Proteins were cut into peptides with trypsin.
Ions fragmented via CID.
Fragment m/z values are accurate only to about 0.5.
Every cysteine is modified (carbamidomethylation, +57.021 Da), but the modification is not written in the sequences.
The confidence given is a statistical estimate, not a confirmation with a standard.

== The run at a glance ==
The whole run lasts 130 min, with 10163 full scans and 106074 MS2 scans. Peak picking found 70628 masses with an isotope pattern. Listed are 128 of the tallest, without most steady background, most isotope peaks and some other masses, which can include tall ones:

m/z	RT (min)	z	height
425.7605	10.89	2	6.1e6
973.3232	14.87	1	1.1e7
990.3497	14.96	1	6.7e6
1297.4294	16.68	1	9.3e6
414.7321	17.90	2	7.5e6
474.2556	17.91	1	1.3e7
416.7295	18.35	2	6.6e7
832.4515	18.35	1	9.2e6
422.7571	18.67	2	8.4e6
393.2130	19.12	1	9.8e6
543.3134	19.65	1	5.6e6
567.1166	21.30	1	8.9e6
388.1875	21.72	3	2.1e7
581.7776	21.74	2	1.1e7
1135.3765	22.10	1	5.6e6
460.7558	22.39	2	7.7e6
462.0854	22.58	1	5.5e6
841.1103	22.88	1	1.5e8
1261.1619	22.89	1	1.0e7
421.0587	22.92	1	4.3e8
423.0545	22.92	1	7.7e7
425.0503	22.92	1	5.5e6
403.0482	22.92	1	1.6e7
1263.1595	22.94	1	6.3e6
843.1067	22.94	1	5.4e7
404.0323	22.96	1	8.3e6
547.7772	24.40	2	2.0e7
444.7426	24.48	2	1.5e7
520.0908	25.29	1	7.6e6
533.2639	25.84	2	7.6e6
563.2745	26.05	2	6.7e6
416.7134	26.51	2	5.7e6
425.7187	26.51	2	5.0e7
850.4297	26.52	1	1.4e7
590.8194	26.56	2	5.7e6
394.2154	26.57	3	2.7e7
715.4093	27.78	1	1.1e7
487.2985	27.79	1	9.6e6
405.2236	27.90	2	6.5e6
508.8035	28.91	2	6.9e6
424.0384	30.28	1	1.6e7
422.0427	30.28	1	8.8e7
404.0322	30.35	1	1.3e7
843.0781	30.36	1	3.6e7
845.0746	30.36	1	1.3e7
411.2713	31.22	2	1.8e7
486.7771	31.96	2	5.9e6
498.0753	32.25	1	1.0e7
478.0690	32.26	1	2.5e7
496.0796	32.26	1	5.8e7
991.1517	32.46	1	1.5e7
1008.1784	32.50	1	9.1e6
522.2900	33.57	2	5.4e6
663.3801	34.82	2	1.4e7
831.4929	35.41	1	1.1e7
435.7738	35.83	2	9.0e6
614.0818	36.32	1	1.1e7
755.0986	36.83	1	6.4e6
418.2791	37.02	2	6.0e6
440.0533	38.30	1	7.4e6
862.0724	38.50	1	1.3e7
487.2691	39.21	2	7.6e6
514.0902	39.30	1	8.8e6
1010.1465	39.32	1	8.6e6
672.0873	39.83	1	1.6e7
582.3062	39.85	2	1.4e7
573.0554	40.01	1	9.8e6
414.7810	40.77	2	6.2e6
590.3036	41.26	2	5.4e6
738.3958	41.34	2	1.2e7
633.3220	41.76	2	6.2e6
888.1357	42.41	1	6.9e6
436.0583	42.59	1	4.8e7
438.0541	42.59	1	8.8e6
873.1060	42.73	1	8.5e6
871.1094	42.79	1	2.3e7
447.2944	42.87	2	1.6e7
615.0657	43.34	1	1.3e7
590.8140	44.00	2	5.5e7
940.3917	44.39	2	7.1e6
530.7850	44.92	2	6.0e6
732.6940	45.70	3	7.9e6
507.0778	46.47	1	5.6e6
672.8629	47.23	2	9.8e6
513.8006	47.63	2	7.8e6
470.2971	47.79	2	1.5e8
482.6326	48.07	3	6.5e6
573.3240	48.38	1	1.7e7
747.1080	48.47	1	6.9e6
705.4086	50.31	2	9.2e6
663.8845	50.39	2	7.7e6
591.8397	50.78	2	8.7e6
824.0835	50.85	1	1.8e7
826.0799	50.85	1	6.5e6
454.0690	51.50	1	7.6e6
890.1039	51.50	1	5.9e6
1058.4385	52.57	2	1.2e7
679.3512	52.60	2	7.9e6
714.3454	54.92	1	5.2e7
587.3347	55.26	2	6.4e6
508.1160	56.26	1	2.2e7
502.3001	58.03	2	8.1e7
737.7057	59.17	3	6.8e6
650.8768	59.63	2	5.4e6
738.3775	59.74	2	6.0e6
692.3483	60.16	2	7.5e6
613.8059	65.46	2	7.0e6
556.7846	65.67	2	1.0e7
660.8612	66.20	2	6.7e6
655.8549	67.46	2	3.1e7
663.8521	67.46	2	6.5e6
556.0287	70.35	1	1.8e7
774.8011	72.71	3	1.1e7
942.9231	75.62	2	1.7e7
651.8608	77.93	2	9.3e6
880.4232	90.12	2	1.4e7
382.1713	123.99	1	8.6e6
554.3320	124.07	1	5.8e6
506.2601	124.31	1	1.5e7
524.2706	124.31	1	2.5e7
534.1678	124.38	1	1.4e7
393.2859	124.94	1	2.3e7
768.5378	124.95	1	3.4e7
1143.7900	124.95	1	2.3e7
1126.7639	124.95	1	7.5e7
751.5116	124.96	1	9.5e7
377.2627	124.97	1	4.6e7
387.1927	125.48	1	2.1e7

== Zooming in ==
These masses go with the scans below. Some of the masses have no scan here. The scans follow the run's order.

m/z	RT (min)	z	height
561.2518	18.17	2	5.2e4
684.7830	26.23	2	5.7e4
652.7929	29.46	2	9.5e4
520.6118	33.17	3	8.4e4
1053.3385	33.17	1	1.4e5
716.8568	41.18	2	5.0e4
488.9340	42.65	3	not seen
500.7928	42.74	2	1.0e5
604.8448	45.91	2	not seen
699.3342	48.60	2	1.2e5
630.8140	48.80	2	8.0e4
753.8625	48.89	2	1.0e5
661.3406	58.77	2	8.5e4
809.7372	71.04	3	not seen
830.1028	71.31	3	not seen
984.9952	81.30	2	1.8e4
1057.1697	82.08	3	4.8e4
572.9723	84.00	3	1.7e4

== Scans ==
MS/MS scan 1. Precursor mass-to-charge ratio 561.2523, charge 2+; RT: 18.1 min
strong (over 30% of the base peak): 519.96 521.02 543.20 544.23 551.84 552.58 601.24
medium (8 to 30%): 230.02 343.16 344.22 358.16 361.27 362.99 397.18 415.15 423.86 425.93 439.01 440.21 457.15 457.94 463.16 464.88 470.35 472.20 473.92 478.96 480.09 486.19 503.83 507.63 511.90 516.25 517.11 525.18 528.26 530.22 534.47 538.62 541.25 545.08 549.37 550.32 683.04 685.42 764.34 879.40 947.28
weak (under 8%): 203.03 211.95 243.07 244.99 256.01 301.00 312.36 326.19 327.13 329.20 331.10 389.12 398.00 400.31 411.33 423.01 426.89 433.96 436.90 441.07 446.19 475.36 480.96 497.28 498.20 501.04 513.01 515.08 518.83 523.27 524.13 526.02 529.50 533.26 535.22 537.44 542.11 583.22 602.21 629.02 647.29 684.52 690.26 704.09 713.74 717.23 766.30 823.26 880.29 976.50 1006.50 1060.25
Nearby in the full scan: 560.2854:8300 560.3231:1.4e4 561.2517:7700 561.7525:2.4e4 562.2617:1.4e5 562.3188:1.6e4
Candidate: GGGADYGSGGPAR (high)
Assigned peaks: {"551.84": "precursor-H2O++", "544.23": "y6+", "601.24": "y7+", "521.02": "b6+", "457.15": "y5+", "764.34": "y8+", "879.40": "y9+", "545.08": "y6+ iso1", "343.16": "y3+", "358.16": "b5+", "947.28": "b12+", "602.21": "y7+ iso1", "880.29": "y9+ iso1", "243.07": "b4+", "647.29": "b8-H2O+", "326.19": "y3-NH3+", "583.22": "y7-H2O+", "400.31": "y4+"}

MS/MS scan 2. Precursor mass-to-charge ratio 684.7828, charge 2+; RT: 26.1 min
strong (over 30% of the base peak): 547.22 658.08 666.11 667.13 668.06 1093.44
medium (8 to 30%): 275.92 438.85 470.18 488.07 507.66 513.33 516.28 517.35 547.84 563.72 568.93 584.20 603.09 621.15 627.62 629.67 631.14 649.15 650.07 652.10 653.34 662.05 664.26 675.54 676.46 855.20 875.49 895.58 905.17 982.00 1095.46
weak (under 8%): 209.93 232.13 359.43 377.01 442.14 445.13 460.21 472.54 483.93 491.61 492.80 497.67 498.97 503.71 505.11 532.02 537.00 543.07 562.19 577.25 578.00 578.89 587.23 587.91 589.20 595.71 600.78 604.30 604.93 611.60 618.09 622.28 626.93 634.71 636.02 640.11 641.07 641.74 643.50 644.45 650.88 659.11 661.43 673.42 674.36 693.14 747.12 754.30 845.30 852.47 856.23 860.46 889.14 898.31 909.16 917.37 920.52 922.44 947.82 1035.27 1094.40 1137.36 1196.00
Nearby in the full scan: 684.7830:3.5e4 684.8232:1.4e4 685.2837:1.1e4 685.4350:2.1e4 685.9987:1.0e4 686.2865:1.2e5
Candidate: DCPTSSGFGGGGGGR (high)
Assigned peaks: {"547.22": "y13++", "1093.44": "y13+", "664.26": "y8+", "675.54": "precursor-H2O++", "627.62": "y14++", "275.92": "b2+", "517.35": "y7+", "895.58": "y11+", "852.47": "b8+", "543.07": "b5-H2O+", "1137.36": "b13+", "442.14": "y6-H2O+", "1094.40": "y13+ iso1", "232.13": "y2+", "909.16": "b9+", "460.21": "y6+"}

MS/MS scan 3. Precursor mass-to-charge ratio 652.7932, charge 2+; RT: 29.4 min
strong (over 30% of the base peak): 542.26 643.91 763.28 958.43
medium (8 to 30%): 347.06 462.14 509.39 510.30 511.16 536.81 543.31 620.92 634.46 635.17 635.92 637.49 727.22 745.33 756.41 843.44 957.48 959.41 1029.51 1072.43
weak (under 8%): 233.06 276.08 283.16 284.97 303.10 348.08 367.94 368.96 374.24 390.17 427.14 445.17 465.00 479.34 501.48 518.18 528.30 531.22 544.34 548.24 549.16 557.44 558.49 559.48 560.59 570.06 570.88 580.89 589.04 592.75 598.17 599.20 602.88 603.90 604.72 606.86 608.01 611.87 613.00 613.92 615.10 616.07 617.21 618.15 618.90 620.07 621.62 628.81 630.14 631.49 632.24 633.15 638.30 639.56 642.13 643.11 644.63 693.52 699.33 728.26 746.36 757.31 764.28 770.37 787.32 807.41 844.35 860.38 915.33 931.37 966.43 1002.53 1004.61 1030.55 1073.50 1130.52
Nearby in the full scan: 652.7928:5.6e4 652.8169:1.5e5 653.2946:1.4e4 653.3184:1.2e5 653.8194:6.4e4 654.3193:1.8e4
Candidate: TMDPNDIQNEK (high)
Assigned peaks: {"542.26": "b5-NH3+", "643.91": "precursor-H2O++", "957.48": "y8+", "1029.51": "b9+", "1072.43": "y9+", "536.81": "y9++", "843.44": "y7-NH3+", "543.31": "b5-NH3+ iso1", "1073.50": "y9+ iso1", "276.08": "y2+", "1030.55": "b9+ iso1", "631.49": "y5+", "844.35": "y7-NH3+ iso1", "787.32": "b7+", "445.17": "b4+", "390.17": "y3+", "915.33": "b8+", "427.14": "b4-H2O+", "860.38": "y7+", "518.18": "y4+", "233.06": "b2+"}

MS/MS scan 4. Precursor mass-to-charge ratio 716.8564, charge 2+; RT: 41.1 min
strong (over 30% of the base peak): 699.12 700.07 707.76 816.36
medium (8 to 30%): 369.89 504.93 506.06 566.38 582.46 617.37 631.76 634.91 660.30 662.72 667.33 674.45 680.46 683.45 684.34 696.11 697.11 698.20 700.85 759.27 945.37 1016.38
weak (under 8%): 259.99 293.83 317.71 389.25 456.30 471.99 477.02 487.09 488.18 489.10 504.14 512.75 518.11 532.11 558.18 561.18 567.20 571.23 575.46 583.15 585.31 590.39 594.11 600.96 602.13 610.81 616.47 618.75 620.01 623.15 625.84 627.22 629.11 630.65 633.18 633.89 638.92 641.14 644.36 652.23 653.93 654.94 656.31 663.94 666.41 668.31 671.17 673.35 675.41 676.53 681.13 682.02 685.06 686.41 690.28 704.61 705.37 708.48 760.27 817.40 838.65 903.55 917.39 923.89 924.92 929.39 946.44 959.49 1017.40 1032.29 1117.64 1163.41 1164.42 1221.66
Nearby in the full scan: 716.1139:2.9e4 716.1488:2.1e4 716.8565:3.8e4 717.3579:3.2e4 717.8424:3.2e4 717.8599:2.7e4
Candidate: VAVFAEGPSAEEAR (high)
Assigned peaks: {"816.36": "y8+", "707.76": "precursor-H2O++", "759.27": "y7+", "945.37": "y9+", "617.37": "b6+", "582.46": "y11++", "1016.38": "y10+", "631.76": "y12++", "674.45": "b7+", "667.33": "y13++", "817.40": "y8+ iso1", "504.14": "y4+", "389.25": "a4+", "656.31": "b7-H2O+", "675.41": "b7+ iso1", "760.27": "y7+ iso1", "929.39": "b10+", "1017.40": "y10+ iso1", "946.44": "y9+ iso1"}

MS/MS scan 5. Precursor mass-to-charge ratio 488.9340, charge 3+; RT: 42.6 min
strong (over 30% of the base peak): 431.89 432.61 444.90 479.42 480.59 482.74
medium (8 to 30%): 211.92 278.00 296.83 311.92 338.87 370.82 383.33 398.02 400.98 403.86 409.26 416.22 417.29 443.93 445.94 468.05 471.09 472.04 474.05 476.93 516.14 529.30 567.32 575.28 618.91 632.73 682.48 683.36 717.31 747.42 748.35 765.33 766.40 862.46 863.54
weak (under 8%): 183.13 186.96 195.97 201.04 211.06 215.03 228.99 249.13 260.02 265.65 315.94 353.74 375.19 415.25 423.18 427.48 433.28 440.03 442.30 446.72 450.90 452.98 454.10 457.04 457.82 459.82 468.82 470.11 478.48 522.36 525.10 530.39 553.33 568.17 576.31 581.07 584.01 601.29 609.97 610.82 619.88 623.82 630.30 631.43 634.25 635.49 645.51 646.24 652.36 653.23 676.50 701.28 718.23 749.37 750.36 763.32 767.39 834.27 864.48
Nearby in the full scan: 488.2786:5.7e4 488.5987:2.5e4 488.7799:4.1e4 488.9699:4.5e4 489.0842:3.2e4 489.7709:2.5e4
Candidate: VTGKDEGFTLLQR via the M+1 peak (fairly high)
Assigned peaks: {"632.73": "y11++", "416.22": "y3+", "529.30": "y4+", "201.04": "b2+"}

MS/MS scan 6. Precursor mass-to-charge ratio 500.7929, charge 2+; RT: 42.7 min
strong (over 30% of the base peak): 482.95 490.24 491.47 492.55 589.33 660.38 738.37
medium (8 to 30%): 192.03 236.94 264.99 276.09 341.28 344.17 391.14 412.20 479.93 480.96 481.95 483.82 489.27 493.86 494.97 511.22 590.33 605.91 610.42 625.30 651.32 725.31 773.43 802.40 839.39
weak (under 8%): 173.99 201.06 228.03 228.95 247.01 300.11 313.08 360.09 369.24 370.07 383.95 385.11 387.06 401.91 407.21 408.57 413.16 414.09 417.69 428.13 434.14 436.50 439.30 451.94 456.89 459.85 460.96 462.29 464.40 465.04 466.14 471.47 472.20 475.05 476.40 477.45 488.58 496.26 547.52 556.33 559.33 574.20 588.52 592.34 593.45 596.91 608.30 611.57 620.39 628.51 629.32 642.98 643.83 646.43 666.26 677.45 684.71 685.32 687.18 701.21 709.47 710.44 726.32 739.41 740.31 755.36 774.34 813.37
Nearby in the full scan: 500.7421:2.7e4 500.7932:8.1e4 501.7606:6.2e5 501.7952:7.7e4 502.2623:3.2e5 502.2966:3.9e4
Candidate: AGVLAVVDTR (high)
Assigned peaks: {"490.24": "y4+", "589.33": "y5+", "660.38": "y6+", "412.20": "b5+", "391.14": "y3+", "773.43": "y7+", "511.22": "b6+", "590.33": "y5+ iso1", "276.09": "y2+", "725.31": "b8+", "341.28": "b4+", "610.42": "b7+", "413.16": "b5+ iso1", "228.03": "b3+", "774.34": "y7+ iso1", "592.34": "b7-H2O+", "611.57": "b7+ iso1", "726.32": "b8+ iso1", "472.20": "y4-H2O+"}

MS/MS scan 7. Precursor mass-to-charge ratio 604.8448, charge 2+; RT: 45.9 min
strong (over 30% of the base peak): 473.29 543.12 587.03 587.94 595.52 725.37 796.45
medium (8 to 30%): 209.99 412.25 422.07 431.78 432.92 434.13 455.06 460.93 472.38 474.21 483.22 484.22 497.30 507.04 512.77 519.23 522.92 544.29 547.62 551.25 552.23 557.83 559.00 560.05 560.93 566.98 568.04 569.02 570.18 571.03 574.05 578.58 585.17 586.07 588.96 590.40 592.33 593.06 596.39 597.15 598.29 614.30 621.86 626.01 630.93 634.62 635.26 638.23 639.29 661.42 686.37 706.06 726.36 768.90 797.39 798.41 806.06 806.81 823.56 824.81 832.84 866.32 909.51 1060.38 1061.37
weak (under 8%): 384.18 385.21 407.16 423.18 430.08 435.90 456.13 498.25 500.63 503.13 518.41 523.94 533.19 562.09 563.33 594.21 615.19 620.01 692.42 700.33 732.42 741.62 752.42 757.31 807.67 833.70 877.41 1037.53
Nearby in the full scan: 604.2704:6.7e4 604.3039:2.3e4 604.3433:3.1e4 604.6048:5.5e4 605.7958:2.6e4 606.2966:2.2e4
Candidate: AVQLATPDKHK via the M+1 peak (fairly high)
Assigned peaks: {"725.37": "y6+", "595.52": "precursor-H2O++", "796.45": "y7+", "483.22": "b5+", "726.36": "y6+ iso1", "569.02": "y10++", "797.39": "y7+ iso1", "412.25": "b4+ or y3+", "484.22": "b5+ iso1", "909.51": "y8+", "384.18": "a4+", "1037.53": "y9+"}

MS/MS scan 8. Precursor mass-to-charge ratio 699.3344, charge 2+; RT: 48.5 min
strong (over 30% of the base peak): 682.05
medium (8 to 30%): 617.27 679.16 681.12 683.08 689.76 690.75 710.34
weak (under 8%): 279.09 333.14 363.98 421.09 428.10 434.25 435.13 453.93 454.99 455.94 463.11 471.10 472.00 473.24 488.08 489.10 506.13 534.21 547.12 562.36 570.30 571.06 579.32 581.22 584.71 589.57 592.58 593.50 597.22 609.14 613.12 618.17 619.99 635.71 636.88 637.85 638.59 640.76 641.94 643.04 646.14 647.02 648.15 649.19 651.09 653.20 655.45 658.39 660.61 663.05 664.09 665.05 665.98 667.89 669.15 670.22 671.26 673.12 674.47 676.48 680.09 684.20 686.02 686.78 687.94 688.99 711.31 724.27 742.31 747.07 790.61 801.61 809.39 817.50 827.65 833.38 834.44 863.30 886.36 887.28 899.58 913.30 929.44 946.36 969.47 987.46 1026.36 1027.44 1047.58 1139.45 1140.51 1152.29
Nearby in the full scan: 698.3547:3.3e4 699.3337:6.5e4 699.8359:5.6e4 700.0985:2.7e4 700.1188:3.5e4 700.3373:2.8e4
Candidate: EELGCVYLTGEK (fairly high)
Assigned peaks: {"710.34": "y6+", "570.30": "y10++", "809.39": "y7+", "434.25": "y4+", "1026.36": "y9+", "833.38": "b7-H2O+", "547.12": "y5+", "670.22": "b6-H2O+", "969.47": "y8+", "1027.44": "y9+ iso1", "711.31": "y6+ iso1", "671.26": "b6-H2O+ iso1", "834.44": "b7-H2O+ iso1", "435.13": "y4+ iso1"}

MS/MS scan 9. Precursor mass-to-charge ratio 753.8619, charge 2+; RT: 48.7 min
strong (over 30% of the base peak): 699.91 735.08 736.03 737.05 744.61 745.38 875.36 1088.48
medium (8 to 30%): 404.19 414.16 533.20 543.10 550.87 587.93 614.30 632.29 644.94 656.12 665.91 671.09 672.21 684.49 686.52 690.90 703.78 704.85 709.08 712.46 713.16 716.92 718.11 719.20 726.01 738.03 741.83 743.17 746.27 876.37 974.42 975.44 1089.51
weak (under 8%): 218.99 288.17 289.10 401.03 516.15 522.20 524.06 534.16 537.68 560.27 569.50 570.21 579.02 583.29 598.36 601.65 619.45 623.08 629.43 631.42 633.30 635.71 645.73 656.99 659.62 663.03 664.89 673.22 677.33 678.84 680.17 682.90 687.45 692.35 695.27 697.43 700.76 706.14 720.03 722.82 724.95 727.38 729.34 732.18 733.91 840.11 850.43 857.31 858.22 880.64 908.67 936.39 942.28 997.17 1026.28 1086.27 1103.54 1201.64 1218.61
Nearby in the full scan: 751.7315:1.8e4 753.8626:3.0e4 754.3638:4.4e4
Candidate: FASINVENVEDNR (high)
Assigned peaks: {"1088.48": "y9+", "875.36": "y7+", "744.61": "precursor-H2O++", "876.37": "y7+ iso1", "974.42": "y8+ or b9+", "533.20": "y4+ or b5+", "1089.51": "y9+ iso1", "746.27": "y6+", "644.94": "y11++", "632.29": "y5+ or b6+", "614.30": "b6-H2O+ or y5-H2O+", "404.19": "y3+", "1218.61": "b11+", "729.34": "y6-NH3+", "1103.54": "b10+", "289.10": "y2+", "288.17": "b3-H2O+", "218.99": "b2+"}

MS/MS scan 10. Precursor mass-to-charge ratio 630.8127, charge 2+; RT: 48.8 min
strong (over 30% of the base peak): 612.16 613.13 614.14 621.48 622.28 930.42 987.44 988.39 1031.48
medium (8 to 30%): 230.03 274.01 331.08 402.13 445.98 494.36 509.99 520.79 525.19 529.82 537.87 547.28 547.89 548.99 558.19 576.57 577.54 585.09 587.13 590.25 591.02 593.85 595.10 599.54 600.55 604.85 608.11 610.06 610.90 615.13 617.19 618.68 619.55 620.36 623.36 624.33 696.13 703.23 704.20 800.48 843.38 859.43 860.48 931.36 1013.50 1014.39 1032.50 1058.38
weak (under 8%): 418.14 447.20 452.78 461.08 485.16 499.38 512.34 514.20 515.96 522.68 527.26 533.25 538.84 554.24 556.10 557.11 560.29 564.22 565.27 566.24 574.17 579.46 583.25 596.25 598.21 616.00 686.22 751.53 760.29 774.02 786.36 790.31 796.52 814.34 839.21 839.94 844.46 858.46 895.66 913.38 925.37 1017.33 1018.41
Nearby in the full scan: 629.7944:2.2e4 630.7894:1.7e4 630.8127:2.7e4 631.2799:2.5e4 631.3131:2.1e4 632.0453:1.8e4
Candidate: FAELNQGVATPN (fairly high)
Assigned peaks: {"621.48": "precursor-H2O++", "1031.48": "b10+", "930.42": "b9+", "230.03": "y2+", "859.43": "b8+", "703.23": "b6+", "331.08": "y3+", "1032.50": "b10+ iso1", "931.36": "b9+ iso1", "558.19": "y6+ or b5-NH3+", "402.13": "y4+", "860.48": "b8+ iso1", "800.48": "y8+", "547.28": "a5+", "1014.39": "b10-NH3+", "704.20": "b6+ iso1", "1013.50": "b10-H2O+", "760.29": "b7+"}

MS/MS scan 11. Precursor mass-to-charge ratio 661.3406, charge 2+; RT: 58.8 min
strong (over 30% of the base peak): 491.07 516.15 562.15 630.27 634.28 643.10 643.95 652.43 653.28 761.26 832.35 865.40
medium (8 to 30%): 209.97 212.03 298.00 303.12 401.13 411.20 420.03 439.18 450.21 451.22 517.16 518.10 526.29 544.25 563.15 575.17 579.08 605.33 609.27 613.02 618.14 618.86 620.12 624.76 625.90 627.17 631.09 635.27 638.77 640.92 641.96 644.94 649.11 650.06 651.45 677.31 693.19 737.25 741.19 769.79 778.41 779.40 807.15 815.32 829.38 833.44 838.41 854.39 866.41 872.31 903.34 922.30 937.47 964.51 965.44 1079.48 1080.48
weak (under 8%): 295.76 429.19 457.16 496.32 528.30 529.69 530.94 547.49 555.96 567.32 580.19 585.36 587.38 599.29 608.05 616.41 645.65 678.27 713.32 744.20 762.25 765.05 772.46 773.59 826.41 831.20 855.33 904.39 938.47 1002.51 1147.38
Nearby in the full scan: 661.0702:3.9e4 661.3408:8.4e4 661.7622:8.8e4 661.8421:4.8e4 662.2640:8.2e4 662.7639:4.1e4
Candidate: ELDVSTNLFQR (high)
Assigned peaks: {"865.40": "y7+", "652.43": "precursor-H2O++", "450.21": "y3+", "439.18": "b4-H2O+", "854.39": "b8-H2O+", "866.41": "y7+ iso1", "1079.48": "y9+", "778.41": "y6+", "677.31": "y5+", "964.51": "y8+", "627.17": "b6-H2O+", "544.25": "b5+", "779.40": "y6+ iso1", "303.12": "y2+", "741.19": "b7-H2O+", "872.31": "b8+", "1080.48": "y9+ iso1", "965.44": "y8+ iso1", "429.19": "a4+", "678.27": "y5+ iso1", "1147.38": "b10+", "1002.51": "b9-NH3+", "457.16": "b4+"}

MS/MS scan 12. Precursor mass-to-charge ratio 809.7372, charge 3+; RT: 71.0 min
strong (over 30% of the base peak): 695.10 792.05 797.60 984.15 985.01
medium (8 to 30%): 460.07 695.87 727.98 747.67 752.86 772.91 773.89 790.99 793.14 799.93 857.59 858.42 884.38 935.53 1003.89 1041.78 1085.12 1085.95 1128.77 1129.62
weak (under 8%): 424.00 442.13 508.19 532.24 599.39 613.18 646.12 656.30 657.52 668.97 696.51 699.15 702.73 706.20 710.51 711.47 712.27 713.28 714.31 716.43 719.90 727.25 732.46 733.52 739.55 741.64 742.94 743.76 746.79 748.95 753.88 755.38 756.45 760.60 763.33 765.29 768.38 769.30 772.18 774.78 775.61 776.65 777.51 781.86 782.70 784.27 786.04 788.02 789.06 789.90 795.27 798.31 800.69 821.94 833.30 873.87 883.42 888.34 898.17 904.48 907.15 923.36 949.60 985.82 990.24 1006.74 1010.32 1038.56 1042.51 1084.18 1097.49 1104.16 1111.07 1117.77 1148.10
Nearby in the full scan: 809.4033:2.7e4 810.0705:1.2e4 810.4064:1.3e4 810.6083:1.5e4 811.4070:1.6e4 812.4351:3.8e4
Candidate: GLSSDPGVAVFGGGPLHFMAQPER via the M+1 peak (high)
Assigned peaks: {"984.15": "y19++", "695.10": "y20+++", "1128.77": "y22++ or y9+", "752.86": "y22+++", "857.59": "y16++", "1041.78": "y20++", "1085.12": "y21++", "935.53": "y18++", "460.07": "b5+", "883.42": "b10+"}

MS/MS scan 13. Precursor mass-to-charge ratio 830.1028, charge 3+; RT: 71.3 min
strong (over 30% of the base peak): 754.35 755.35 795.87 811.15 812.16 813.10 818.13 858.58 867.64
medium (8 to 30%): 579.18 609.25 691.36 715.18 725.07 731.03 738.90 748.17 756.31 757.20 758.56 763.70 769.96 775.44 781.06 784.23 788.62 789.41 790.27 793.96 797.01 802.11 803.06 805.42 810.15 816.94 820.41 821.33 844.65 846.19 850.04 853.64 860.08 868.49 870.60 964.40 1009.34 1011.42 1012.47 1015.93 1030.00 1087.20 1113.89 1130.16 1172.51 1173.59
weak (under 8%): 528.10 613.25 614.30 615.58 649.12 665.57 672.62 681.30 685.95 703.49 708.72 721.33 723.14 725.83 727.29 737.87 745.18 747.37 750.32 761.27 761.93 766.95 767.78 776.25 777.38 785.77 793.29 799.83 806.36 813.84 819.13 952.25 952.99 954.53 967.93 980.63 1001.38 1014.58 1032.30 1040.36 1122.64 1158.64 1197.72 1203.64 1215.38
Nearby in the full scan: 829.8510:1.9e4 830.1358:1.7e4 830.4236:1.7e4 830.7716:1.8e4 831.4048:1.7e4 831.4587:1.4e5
Candidate: WLEAGDKPIYVGFGSLPVQDPAK via the M+1 peak (high)
Assigned peaks: {"754.35": "y7+", "867.64": "b16++ or y8+", "858.58": "b16-H2O++", "795.87": "y15++", "755.35": "y7+ iso1", "811.15": "b15++", "1011.42": "y10+", "1030.00": "y20++ or b19++", "844.65": "y16++", "1087.20": "b20++", "1012.47": "y10+ iso1", "738.90": "b13++", "1158.64": "y11+", "954.53": "y9+"}

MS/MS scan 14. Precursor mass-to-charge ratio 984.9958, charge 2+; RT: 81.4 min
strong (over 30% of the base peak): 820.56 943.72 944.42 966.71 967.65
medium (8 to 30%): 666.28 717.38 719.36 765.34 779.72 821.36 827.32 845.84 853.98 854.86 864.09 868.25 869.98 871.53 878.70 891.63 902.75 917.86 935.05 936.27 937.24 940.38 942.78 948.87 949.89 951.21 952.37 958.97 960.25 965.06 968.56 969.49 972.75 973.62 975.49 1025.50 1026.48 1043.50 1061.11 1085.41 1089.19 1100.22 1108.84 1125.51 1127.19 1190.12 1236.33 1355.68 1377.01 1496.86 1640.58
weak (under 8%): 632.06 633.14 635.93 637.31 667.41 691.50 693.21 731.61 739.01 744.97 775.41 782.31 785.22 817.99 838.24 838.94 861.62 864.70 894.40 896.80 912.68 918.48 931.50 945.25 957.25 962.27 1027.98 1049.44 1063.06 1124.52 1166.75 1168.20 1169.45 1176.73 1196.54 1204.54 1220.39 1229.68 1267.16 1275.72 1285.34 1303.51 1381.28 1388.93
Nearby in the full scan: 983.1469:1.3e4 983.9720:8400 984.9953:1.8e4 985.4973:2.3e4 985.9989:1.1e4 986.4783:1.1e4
Candidate: ELSPSSDEVFIVTSSLMK (fairly high)
Assigned peaks: {"820.56": "y15++", "944.42": "b9+", "765.34": "y7+", "864.09": "y16++", "1025.50": "y9+", "666.28": "y6+", "1026.48": "y9+ iso1", "827.32": "b8-H2O+", "945.25": "b9+ iso1", "1204.54": "b11+", "1303.51": "b12+", "1124.52": "y10+"}

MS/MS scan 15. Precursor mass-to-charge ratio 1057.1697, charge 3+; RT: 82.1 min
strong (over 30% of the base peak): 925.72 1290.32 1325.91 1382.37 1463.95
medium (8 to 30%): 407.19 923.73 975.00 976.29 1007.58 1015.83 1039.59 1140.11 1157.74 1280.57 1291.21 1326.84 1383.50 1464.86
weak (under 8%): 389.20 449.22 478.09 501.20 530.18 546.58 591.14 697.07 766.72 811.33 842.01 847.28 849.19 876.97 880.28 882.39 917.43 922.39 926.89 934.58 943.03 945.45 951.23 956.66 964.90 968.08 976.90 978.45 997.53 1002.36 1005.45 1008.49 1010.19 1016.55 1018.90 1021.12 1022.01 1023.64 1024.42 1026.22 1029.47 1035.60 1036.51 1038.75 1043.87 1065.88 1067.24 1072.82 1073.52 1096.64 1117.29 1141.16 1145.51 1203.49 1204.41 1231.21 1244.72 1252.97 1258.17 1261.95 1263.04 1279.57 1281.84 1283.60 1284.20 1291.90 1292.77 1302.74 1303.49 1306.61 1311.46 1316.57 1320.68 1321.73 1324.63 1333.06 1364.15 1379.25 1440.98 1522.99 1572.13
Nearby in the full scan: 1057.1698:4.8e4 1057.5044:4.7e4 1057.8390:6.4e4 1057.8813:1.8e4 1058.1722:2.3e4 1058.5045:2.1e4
Candidate: NEYLAGDEFTLADLSHLPDSQYIVSSER (low) / NEYLAGDEFTLADLSHLPDSQYLVSSER (low)
Mass alone cannot separate the I and L versions.
Assigned peaks, assuming the first: {"1325.91": "y24++", "1290.32": "y23++", "1463.95": "y26++", "1382.37": "y25++", "976.29": "y26+++", "1015.83": "y18++", "1039.59": "b9+", "923.73": "y16++", "407.19": "b3+", "1280.57": "y11+", "591.14": "b5+", "1306.61": "b12-H2O+", "945.45": "b17++", "478.09": "y4+", "1324.63": "b12+"}

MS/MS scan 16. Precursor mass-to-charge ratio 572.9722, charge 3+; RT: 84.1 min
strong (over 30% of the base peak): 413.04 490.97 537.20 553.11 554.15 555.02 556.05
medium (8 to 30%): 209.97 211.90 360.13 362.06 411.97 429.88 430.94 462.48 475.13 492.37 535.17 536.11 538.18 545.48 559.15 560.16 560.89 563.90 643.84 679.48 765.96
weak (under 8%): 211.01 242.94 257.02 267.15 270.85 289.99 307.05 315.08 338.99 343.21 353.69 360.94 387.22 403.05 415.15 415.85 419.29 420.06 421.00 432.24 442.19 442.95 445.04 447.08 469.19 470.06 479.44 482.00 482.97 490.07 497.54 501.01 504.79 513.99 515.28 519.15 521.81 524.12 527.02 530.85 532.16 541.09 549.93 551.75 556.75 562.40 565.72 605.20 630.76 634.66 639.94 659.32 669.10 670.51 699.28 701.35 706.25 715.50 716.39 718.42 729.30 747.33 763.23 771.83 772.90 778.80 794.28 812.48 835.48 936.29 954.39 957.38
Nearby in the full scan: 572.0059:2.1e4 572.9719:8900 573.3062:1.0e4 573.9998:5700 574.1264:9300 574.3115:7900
Candidate: DATLNALIAAGFGAAGQR (medium) / DATLNALLAAGFGAAGQR (very low)
Mass alone cannot separate the I and L versions.
Assigned peaks, assuming the first: {"413.04": "y4-H2O+", "679.48": "b15++", "643.84": "b14++", "360.13": "y3+", "430.94": "y4+", "559.15": "y6+", "765.96": "y16++", "763.23": "y8+", "812.48": "b8+", "515.28": "b5+", "706.25": "y7+", "699.28": "b7+", "954.39": "b10+"}

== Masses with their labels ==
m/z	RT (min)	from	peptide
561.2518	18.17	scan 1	GGGADYGSGGPAR
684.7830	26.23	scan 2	DCPTSSGFGGGGGGR
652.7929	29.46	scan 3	TMDPNDIQNEK
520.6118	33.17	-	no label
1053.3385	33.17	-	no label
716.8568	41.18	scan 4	VAVFAEGPSAEEAR
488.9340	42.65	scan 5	VTGKDEGFTLLQR via the M+1 peak
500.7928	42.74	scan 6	AGVLAVVDTR
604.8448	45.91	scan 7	AVQLATPDKHK via the M+1 peak
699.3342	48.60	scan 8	EELGCVYLTGEK
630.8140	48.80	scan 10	FAELNQGVATPN
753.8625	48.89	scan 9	FASINVENVEDNR
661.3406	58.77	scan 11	ELDVSTNLFQR
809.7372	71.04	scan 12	GLSSDPGVAVFGGGPLHFMAQPER via the M+1 peak
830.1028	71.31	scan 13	WLEAGDKPIYVGFGSLPVQDPAK via the M+1 peak
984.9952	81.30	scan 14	ELSPSSDEVFIVTSSLMK
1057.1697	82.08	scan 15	NEYLAGDEFTLADLSHLPDSQYIVSSER (I or L uncertain)
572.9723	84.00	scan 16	DATLNALIAAGFGAAGQR (I or L uncertain)